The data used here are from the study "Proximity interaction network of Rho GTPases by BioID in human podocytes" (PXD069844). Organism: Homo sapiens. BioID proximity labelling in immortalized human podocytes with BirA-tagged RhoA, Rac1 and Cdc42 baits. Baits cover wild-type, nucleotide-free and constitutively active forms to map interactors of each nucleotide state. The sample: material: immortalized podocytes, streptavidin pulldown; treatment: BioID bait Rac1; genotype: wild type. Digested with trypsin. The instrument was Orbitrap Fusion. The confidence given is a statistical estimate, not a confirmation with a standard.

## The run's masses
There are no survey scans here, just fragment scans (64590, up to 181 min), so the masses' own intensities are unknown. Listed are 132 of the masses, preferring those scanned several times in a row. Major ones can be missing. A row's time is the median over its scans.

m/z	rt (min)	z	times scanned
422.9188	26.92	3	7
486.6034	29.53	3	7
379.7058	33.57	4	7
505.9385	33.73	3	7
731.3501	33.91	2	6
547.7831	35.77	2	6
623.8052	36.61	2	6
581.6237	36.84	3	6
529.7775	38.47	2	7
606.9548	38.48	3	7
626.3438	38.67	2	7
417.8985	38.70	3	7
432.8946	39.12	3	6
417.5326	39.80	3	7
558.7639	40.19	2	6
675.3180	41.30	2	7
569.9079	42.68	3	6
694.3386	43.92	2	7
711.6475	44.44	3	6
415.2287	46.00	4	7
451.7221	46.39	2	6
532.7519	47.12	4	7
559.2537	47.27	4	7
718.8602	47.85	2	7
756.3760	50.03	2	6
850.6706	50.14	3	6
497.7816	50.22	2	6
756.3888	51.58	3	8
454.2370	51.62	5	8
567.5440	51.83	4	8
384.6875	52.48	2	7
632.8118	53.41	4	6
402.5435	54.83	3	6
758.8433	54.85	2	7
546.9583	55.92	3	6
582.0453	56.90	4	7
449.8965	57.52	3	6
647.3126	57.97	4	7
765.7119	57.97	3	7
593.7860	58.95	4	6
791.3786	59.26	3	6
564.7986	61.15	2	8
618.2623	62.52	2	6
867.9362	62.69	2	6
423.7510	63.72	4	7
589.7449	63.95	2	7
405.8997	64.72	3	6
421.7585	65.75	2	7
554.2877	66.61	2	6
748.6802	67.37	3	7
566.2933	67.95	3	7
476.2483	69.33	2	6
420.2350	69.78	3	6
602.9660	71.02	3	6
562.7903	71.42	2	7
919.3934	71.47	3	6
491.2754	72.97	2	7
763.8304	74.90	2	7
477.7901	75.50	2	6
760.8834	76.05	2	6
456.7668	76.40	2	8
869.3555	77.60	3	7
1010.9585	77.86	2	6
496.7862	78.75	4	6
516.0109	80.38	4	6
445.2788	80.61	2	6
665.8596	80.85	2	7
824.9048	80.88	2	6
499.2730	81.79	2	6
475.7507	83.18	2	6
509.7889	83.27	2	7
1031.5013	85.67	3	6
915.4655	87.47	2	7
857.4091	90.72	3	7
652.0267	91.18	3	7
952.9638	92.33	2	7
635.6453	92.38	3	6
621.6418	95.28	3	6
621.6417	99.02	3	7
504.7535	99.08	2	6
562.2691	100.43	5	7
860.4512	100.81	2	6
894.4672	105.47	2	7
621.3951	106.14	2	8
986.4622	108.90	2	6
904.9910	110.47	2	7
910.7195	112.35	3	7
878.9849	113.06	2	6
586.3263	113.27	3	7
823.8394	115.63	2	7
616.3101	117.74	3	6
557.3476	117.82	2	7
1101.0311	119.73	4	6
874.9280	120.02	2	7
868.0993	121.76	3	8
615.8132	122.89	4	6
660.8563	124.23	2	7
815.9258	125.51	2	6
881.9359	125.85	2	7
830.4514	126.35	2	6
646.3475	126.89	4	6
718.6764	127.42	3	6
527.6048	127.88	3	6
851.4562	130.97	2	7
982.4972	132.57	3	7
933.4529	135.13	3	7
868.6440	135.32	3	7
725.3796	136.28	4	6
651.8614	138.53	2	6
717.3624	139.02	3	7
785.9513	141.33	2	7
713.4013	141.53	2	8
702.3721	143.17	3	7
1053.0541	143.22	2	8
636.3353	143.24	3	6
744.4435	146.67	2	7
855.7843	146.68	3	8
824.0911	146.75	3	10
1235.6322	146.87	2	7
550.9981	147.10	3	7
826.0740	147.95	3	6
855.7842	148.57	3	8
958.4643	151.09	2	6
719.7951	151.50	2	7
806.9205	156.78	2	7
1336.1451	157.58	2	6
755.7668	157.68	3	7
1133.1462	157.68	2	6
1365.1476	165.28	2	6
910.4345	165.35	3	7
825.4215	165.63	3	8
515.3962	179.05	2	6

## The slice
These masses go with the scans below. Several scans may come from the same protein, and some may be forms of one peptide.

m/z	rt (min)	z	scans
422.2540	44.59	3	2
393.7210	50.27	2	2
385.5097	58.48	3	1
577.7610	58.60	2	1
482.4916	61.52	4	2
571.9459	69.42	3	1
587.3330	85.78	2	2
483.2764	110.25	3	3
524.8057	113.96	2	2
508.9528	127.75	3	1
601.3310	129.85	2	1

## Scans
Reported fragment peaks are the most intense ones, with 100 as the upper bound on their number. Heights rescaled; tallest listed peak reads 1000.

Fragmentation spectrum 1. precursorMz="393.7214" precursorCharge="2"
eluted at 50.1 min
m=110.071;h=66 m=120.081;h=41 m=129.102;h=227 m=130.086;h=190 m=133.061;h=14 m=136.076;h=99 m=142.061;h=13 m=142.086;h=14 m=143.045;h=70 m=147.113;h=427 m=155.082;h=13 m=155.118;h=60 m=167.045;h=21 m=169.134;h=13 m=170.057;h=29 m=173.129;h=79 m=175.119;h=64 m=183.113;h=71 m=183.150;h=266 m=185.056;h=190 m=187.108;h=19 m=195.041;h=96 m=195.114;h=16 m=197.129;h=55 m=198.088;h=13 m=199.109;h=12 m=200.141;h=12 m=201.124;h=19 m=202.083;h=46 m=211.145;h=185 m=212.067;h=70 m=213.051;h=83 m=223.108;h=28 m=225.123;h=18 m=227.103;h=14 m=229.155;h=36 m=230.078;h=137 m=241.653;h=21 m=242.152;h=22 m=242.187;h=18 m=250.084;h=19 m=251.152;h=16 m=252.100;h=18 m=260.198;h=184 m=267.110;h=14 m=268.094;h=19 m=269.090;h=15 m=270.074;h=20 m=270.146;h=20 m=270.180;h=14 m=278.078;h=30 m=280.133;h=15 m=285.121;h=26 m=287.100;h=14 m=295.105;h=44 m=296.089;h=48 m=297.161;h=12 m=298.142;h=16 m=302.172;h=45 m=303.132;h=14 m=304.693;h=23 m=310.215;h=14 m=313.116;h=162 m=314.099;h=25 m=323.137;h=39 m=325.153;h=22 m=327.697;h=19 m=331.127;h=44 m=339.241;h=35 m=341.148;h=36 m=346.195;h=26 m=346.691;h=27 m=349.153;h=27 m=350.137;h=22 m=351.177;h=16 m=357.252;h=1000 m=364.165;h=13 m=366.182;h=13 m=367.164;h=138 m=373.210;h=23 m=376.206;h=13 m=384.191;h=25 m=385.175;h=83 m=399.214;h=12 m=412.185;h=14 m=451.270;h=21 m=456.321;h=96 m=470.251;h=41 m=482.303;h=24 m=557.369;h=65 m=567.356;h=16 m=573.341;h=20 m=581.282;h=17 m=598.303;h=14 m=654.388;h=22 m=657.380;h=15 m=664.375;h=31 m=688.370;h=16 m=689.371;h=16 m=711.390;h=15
Fragment assignments: 147.113 = y1, 260.198 = y2, 357.252 = y3, 456.321 = y4, 557.369 = y5, 230.078 = b2, 331.127 = b3, 129.102 = y1-H2O, 130.086 = y1-NH3, 242.187 = y2-H2O, 339.241 = y3-H2O, 270.180 = y5-H2O++, 654.388 = y6-NH3, 327.697 = y6-NH3++, 212.067 = b2-H2O, 213.051 = b2-NH3, 313.116 = b3-H2O, 314.099 = b3-NH3, 412.185 = b4-H2O, 202.083 = a2, 303.132 = a3, 169.134 = internal-VP-CO, 173.129 = internal-TV-CO, 183.113 = internal-TV-H2O, 183.150 = internal-PL-CO, 197.129 = internal-VP, 201.124 = internal-TV, 211.145 = internal-PL, 310.215 = internal-VPL
Rank 1: DNTVPLK, secure, 99%

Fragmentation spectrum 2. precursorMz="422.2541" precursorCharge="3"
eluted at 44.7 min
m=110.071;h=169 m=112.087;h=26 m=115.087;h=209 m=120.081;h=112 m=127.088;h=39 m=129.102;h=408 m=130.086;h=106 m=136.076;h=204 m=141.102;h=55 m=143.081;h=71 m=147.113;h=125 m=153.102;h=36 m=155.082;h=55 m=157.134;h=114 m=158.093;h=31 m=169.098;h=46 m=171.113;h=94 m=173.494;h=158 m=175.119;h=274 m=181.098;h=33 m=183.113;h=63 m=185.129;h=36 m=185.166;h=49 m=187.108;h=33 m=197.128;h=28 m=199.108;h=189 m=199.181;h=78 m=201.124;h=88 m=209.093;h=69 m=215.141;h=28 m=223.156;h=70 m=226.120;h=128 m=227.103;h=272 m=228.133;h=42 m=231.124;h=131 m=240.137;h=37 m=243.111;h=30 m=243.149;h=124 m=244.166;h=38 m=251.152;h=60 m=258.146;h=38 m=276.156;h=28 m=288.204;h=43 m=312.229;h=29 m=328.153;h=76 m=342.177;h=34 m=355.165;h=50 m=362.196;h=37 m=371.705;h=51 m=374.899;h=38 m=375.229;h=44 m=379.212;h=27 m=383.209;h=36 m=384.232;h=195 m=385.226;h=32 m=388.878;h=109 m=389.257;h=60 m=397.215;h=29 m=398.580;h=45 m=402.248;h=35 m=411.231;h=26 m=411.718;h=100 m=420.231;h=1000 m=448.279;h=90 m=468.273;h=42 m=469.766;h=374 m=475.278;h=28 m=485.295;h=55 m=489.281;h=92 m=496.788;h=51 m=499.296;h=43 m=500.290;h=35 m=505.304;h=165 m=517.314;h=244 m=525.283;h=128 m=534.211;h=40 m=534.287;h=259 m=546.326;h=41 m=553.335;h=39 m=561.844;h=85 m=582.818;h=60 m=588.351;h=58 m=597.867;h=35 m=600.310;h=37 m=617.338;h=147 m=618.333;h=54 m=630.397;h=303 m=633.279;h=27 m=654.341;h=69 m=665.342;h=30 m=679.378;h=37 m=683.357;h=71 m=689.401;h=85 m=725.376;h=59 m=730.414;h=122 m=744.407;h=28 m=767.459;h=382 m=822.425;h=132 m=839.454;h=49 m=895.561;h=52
Fragment assignments: 175.119 = y1, 288.204 = y2, 389.257 = y3, 517.314 = y4, 630.397 = y5, 767.459 = y6, 384.232 = y6++, 895.561 = y7, 448.279 = y7++, 505.304 = y8++, 561.844 = y9++, 374.899 = y9+++, 398.580 = y10+++, 143.081 = b2, 489.281 = b9++, 158.093 = y1-NH3, 499.296 = y4-H2O, 500.290 = y4-NH3, 375.229 = y6-H2O++, 496.788 = y8-NH3++, 553.335 = y9-NH3++, 588.351 = y10-H2O++, 618.333 = b6-NH3, 115.087 = a2, 379.212 = internal-HIQ, 110.071 = immonium H, 112.087 = immonium R-NH3
Rank 1: AAINKHIQTLR, secure, 99%

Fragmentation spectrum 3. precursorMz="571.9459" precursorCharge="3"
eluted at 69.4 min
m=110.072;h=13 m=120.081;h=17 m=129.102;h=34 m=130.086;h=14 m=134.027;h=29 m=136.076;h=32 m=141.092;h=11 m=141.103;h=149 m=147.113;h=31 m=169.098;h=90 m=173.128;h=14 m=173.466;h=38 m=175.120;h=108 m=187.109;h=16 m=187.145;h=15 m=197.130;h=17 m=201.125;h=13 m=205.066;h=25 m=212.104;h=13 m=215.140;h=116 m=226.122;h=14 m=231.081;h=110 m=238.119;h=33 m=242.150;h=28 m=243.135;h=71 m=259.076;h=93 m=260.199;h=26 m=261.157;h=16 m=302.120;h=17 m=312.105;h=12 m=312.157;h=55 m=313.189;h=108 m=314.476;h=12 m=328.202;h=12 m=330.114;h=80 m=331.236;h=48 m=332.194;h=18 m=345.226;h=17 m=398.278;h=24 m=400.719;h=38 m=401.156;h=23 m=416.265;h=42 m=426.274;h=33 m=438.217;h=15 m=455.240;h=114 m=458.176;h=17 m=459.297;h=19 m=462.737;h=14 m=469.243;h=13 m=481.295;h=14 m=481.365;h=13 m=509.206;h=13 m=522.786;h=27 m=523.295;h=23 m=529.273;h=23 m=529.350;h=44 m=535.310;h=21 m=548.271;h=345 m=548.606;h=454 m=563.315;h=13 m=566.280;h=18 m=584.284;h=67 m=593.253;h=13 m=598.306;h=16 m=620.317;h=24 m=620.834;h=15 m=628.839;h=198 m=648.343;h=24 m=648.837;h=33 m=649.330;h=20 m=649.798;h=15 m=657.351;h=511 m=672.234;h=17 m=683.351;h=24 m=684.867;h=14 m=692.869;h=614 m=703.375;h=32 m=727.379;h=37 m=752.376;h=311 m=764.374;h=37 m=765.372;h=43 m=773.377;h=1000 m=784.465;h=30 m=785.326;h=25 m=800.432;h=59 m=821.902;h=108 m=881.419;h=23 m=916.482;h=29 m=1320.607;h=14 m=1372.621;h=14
Fragment assignments: 175.120 = y1, 345.226 = y3, 416.265 = y4, 529.350 = y5, 916.482 = y8, 628.839 = y11++, 657.351 = y12++, 692.869 = y13++, 773.377 = y14++, 821.902 = y15++, 548.271 = y15+++, 169.098 = b2, 330.114 = b3, 401.156 = b4, 458.176 = b5, 593.253 = b11++, 649.798 = b12++, 328.202 = y3-NH3, 648.343 = y12-H2O++, 648.837 = y12-NH3++, 764.374 = y14-H2O++, 312.105 = b3-H2O, 141.103 = a2, 302.120 = a3, 566.280 = prec-NH3+++, 215.140 = internal-EL-CO, 226.122 = internal-AGP, 231.081 = internal-PC(cm)-CO, 242.150 = internal-AAV, 243.135 = internal-EL, 259.076 = internal-PC(cm), 548.606 = y15+++ 13C
Rank 1: APC(cm)AGPSREEELAAVR, secure, 99%

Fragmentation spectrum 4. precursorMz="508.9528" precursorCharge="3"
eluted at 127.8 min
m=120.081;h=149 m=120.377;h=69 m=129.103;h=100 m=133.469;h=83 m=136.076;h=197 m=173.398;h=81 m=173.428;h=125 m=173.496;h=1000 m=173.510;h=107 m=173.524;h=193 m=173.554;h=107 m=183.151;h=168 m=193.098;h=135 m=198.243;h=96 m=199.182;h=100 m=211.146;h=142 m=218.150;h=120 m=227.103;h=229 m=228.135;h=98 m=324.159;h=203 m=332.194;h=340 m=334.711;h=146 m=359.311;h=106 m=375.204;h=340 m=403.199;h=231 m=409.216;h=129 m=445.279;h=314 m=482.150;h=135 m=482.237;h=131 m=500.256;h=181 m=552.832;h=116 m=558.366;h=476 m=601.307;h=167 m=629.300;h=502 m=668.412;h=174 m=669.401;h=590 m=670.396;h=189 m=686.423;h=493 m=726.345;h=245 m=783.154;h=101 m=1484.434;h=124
Fragment assignments: 218.150 = y2, 332.194 = y3, 445.279 = y4, 558.366 = y5, 686.423 = y6, 552.832 = y10++, 629.300 = b6, 726.345 = b7, 129.103 = y1-H2O, 669.401 = y6-NH3, 403.199 = b4-H2O, 500.256 = b5-H2O, 193.098 = a2, 183.151 = internal-LP-CO, 211.146 = internal-LP, 228.135 = internal-LN, 136.076 = immonium Y
Rank 1: GYSLPE(-h2o)PIQLLNAK, favoured, 65%; else GYS(-h2o)LPEPIQLLNAK, outside chance, 15%

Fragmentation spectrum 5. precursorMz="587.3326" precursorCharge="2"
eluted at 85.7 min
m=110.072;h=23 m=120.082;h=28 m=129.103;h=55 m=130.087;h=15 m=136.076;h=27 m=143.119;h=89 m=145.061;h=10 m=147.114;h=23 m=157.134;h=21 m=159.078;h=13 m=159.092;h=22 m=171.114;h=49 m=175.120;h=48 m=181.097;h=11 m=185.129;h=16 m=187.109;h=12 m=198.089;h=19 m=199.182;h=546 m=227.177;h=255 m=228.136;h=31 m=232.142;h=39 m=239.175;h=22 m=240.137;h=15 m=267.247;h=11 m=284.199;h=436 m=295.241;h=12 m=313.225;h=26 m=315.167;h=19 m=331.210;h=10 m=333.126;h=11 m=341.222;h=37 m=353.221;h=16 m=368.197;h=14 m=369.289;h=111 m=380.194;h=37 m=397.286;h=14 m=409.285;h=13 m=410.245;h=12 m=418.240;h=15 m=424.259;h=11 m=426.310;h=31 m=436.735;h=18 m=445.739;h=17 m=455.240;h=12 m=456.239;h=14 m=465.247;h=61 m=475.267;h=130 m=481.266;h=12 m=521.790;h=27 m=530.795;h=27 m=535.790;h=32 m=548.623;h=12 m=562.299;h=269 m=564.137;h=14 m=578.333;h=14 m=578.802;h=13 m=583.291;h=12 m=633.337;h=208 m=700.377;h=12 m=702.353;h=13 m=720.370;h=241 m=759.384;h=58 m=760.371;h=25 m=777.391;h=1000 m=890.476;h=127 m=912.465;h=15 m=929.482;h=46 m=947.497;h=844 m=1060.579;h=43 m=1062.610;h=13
Fragment assignments: 175.120 = y1, 232.142 = y2, 331.210 = y3, 418.240 = y4, 475.267 = y5, 562.299 = y6, 633.337 = y7, 720.370 = y8, 777.391 = y9, 890.476 = y10, 445.739 = y10++, 947.497 = y11, 1060.579 = y12, 530.795 = y12++, 227.177 = b2, 284.199 = b3, 397.286 = b4, 702.353 = y8-H2O, 759.384 = y9-H2O, 760.371 = y9-NH3, 380.194 = y9-H2O++, 436.735 = y10-H2O++, 929.482 = y11-H2O, 465.247 = y11-H2O++, 521.790 = y12-H2O++, 199.182 = a2, 369.289 = a4, 578.333 = prec-H2O++, 143.119 = internal-LG-CO, 145.061 = internal-GS, 159.078 = internal-SA, 171.114 = internal-LG, 187.109 = internal-SV, 228.136 = internal-GLG, 315.167 = internal-GLGS, 341.222 = internal-LGLG
Rank 1: LLGLGSASGSVGR, secure, 99%

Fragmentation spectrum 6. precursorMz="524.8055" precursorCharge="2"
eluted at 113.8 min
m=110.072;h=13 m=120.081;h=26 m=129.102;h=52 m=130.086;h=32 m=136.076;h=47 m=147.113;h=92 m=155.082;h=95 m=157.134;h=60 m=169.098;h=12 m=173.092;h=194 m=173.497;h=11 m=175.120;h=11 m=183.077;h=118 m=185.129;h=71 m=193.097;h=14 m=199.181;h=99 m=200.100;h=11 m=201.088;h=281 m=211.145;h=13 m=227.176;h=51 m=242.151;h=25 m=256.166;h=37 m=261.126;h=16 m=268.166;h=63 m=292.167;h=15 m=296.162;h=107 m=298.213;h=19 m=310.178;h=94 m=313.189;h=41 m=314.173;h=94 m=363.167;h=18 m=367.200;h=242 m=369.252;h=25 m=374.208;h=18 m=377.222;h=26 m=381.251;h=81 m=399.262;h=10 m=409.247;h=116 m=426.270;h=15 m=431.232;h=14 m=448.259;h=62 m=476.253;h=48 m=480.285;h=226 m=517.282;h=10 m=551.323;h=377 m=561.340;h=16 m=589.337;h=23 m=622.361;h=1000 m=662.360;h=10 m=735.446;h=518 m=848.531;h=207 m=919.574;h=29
Fragment assignments: 147.113 = y1, 310.178 = y2, 367.200 = y3, 480.285 = y4, 551.323 = y5, 622.361 = y6, 735.446 = y7, 848.531 = y8, 919.574 = y9, 201.088 = b2, 314.173 = b3, 129.102 = y1-H2O, 130.086 = y1-NH3, 292.167 = y2-H2O, 183.077 = b2-H2O, 296.162 = b3-H2O, 409.247 = b4-H2O, 173.092 = a2, 157.134 = internal-AL-CO, 185.129 = internal-AL, 199.181 = internal-LL-CO, 227.176 = internal-LL, 242.151 = internal-ALG, 256.166 = internal-LAA, 298.213 = internal-ALL, 313.189 = internal-AALG, 369.252 = internal-ALLA, 136.076 = immonium Y
Rank 1: EALLAALGYK, secure, 99%

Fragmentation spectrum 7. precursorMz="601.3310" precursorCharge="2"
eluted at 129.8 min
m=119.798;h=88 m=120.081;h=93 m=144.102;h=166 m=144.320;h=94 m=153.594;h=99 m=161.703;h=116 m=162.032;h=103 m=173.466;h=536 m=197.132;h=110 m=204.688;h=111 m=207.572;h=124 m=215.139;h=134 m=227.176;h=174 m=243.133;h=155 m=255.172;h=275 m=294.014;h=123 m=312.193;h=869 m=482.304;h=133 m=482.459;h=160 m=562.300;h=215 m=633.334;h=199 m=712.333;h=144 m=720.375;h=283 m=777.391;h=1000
Compared with scan 5, the neutral mass is about 28.00 Da heavier. Shared peaks include scan 5's y6, y7, y8 and y9. Shifted by that mass: scan 5's b2 to 255.172, b3 to 312.193.
Fragment assignments: 562.300 = y6, 633.334 = y7, 720.375 = y8, 777.391 = y9, 255.172 = b2, 312.193 = b3, 482.304 = b5, 227.176 = a2
Rank 1: (fo)-LLGLGSASGSVGR, probable, 90%

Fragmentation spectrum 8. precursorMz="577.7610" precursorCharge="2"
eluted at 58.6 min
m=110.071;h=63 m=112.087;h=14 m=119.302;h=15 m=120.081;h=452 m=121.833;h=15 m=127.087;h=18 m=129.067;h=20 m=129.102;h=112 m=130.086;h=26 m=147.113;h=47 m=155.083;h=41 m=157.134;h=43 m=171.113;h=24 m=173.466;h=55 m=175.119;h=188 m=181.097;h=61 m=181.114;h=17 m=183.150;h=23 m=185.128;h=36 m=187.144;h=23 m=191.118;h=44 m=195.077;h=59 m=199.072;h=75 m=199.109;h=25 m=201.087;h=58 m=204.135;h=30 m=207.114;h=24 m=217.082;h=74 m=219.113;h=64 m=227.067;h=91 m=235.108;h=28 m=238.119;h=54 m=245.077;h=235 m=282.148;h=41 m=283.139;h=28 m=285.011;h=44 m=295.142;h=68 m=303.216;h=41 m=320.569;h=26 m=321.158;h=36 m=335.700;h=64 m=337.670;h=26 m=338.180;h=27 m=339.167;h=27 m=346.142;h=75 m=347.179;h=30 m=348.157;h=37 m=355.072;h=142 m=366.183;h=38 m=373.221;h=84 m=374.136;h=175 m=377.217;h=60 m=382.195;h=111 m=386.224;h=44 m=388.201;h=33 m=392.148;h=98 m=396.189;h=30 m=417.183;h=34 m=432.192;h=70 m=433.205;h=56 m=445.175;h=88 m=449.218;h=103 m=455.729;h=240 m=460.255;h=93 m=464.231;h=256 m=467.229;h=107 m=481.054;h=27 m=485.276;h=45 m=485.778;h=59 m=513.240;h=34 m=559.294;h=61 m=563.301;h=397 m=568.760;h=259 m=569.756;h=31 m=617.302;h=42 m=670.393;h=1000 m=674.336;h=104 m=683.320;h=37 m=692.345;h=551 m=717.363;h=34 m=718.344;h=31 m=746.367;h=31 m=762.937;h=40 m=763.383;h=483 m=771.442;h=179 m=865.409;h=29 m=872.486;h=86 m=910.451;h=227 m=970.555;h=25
Fragment assignments: 175.119 = y1, 303.216 = y2, 464.231 = y3, 563.301 = y4, 692.345 = y5, 763.383 = y6, 382.195 = y6++, 910.451 = y7, 455.729 = y7++, 513.240 = y8++, 245.077 = b2, 392.148 = b3, 674.336 = y5-H2O, 337.670 = y5-H2O++, 227.067 = b2-H2O, 374.136 = b3-H2O, 445.175 = b4-H2O, 217.082 = a2, 568.760 = prec-H2O++, 191.118 = internal-FA-CO, 201.087 = internal-AE, 219.113 = internal-FA, 348.157 = internal-FAE, 112.087 = immonium R-NH3, 120.081 = immonium F
Rank 1: EDFAEVC(cm)KR, secure, 99%
Likely co-fragmented peptide: AGGPTTPLSPTR (2+, m/z 577.81): 129.067 = b2, 373.221 = y3, 460.255 = y4, 670.393 = y6, 771.442 = y7, 872.486 = y8

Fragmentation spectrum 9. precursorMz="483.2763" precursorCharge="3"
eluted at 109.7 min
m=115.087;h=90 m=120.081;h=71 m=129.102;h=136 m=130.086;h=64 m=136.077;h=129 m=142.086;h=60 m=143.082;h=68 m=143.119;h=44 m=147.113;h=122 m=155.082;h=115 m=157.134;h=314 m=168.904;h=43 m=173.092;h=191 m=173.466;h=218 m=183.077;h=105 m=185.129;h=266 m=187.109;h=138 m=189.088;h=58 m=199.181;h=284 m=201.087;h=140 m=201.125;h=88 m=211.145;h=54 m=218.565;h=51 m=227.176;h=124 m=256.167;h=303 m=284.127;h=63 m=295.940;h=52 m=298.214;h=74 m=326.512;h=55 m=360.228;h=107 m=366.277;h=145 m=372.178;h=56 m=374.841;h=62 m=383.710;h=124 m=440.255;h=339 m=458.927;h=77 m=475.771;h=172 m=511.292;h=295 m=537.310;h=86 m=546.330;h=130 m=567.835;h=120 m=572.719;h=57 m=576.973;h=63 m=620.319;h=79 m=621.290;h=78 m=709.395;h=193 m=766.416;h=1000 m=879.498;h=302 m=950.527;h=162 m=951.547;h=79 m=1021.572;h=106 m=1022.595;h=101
Compared with scan 6, the neutral mass is about 399.21 Da heavier. Recurring here: scan 6's b2 and y1. Shifted by that mass: that scan's y2 to 709.395 (y5 here), y3 to 766.416 (y6 here), y4 to 879.498 (y7 here), y5 to 950.527 (y8 here), y6 to 1021.572 (y9 here).
Fragment assignments: 147.113 = y1, 360.228 = y3, 546.330 = y4, 709.395 = y5, 766.416 = y6, 383.710 = y6++, 879.498 = y7, 440.255 = y7++, 950.527 = y8, 475.771 = y8++, 1021.572 = y9, 511.292 = y9++, 567.835 = y10++, 201.087 = b2, 129.102 = y1-H2O, 130.086 = y1-NH3, 183.077 = b2-H2O, 173.092 = a2, 115.087 = internal-AA-CO, 143.082 = internal-AA, 157.134 = internal-AL-CO, 185.129 = internal-AL, 199.181 = internal-LL-CO, 227.176 = internal-LL, 256.167 = internal-LAA, 298.214 = internal-ALL, 136.077 = immonium Y
Rank 1: EALLAALGYK(cm)NVK, favoured, 75%

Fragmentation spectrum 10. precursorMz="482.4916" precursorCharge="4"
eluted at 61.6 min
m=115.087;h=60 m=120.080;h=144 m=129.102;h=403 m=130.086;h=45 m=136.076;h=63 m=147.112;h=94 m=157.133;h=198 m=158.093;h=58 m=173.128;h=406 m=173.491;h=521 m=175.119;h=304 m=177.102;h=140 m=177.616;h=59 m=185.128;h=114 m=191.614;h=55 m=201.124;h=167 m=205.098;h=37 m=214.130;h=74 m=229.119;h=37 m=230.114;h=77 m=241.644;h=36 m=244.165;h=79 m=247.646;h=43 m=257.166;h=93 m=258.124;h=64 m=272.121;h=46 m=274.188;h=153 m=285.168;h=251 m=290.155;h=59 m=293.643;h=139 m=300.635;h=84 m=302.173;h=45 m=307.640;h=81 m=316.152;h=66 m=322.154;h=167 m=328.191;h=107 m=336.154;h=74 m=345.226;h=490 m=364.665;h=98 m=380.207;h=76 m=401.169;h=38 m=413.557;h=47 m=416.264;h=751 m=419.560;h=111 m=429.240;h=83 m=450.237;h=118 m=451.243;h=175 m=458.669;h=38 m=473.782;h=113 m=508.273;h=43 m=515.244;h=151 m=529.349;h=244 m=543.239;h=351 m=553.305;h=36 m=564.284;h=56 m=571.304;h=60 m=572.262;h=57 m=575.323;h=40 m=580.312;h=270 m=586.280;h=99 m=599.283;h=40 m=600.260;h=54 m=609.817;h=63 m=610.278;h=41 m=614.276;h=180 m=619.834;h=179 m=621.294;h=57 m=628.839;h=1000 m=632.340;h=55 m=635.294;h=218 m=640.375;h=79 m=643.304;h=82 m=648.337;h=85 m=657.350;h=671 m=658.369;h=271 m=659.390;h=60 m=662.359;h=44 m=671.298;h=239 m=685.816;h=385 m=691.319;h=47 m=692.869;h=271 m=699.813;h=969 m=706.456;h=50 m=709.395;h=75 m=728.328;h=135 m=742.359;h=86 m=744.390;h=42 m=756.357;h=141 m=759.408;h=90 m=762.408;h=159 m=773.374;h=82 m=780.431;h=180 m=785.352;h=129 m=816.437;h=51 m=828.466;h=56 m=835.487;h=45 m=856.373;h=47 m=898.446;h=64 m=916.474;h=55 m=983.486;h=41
Against scan 3, this peptide measures about 213.12 Da heavier. Recurring here: scan 3's y3, y4, y5, y8, y11++, y12++, y13++ and y14++. Shifted by that mass, divided by the ion's charge: that scan's b3 to 543.239 (b5 here), b4 to 614.276 (b6 here), b5 to 671.298 (b7 here), b11++ to 699.813 (b13++ here), b12++ to 756.357 (b14++ here).
Fragment assignments: 175.119 = y1, 274.188 = y2, 345.226 = y3, 416.264 = y4, 529.349 = y5, 916.474 = y8, 580.312 = y10++, 628.839 = y11++, 419.560 = y11+++, 657.350 = y12++, 692.869 = y13++, 773.374 = y14++, 214.130 = b2, 285.168 = b3, 191.614 = b4++, 543.239 = b5, 272.121 = b5++, 614.276 = b6, 307.640 = b6++, 671.298 = b7, 336.154 = b7++, 635.294 = b12++, 699.813 = b13++, 756.357 = b14++, 158.093 = y1-NH3, 257.166 = y2-NH3, 640.375 = y6-H2O, 450.237 = y8-NH3++, 571.304 = y10-H2O++, 619.834 = y11-H2O++, 648.337 = y12-H2O++, 515.244 = a5, 586.280 = a6, 643.304 = a7, 157.133 = internal-LA-CO, 185.128 = internal-LA, 599.283 = internal-PSREE, 728.328 = internal-PSREEE
Rank 1: GRAPC(cm)AGPSREEELAAVR, secure, 99%

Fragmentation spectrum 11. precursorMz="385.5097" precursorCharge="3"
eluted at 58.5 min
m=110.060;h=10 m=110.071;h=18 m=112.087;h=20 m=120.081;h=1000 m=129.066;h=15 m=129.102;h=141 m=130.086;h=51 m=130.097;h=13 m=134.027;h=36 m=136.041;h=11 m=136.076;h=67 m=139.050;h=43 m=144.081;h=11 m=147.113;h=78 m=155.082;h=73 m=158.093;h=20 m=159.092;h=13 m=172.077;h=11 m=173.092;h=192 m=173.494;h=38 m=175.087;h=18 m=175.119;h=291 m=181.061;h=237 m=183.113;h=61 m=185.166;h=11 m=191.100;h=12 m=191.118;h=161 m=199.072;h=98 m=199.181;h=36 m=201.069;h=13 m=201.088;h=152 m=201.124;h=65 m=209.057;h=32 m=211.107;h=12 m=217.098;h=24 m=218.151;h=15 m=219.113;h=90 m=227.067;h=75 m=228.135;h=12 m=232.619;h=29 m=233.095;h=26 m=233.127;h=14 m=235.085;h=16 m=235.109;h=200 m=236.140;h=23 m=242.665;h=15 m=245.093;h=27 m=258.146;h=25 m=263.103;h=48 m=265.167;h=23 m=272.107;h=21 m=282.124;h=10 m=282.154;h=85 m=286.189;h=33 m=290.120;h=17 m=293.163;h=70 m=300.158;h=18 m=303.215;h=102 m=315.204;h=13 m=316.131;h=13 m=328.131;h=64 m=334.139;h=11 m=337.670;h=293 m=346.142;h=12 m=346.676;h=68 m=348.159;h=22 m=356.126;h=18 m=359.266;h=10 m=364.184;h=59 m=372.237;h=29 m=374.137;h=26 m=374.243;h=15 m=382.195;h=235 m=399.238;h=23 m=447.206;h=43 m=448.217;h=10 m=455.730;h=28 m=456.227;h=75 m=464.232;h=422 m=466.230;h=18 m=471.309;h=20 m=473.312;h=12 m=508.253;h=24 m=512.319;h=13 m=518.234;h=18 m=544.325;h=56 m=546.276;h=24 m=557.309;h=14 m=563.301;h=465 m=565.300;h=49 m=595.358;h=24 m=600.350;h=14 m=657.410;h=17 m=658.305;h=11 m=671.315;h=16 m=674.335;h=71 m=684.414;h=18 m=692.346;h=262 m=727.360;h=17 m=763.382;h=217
Same neutral mass as scan 8, in a different charge state and at about the same time. The peaks in common include that scan's y1, y2, y3, y4, y5, y6, y6++ and y7++.
Fragment assignments: 175.119 = y1, 303.215 = y2, 464.232 = y3, 232.619 = y3++, 563.301 = y4, 282.154 = y4++, 692.346 = y5, 346.676 = y5++, 763.382 = y6, 382.195 = y6++, 455.730 = y7++, 158.093 = y1-NH3, 286.189 = y2-NH3, 447.206 = y3-NH3, 546.276 = y4-NH3, 674.335 = y5-H2O, 337.670 = y5-H2O++, 227.067 = b2-H2O, 374.137 = b3-H2O, 173.092 = internal-AE-CO, 191.118 = internal-FA-CO, 201.088 = internal-AE, 219.113 = internal-FA, 235.109 = internal-DF-CO, 263.103 = internal-DF, 290.120 = internal-C(cm)K, 300.158 = internal-AEV, 334.139 = internal-DFA, 348.159 = internal-FAE, 518.234 = internal-EVC(cm)K, 112.087 = immonium R-NH3, 120.081 = immonium F
Rank 1: EDFAEVC(cm)KR, secure, 99%

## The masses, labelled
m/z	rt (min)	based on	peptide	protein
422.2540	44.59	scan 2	AAINKHIQTLR	birA of Escherichia coli, a contaminant
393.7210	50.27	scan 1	DNTVPLK	birA of Escherichia coli, a contaminant
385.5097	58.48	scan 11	EDFAEVC(cm)KR	MMTAG2
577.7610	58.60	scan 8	EDFAEVC(cm)KR	MMTAG2
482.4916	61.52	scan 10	GRAPC(cm)AGPSREEELAAVR	MMTAG2
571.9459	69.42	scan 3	APC(cm)AGPSREEELAAVR	MMTAG2
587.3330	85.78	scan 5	LLGLGSASGSVGR	MMTAG2
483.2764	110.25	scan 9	EALLAALGYK(cm)NVK (uncertain)	MMTAG2, if the peptide is right
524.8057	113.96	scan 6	EALLAALGYK	MMTAG2
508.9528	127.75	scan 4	GYSLPE(-h2o)PIQLLNAK (uncertain)	birA of Escherichia coli, a contaminant, if the peptide is right
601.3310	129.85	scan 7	(fo)-LLGLGSASGSVGR	MMTAG2

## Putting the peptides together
- Scans 1 and 2: 2 peptides of Bifunctional ligase/repressor BirA (birA, P06709, Escherichia coli), a common contaminant. These scans cover residues 3-9 and 34-44 of its 321 residues. Scan 4 may belong here too.
- Scans 3, 5, 6, 7, 8, 10 and 11: 5 peptides of Multiple myeloma tumor-associated protein 2 (MMTAG2, Q9BU76). These scans cover residues 54-71, 76-85, 97-105 and 118-130 of its 263 residues. Scan 9 may belong here too.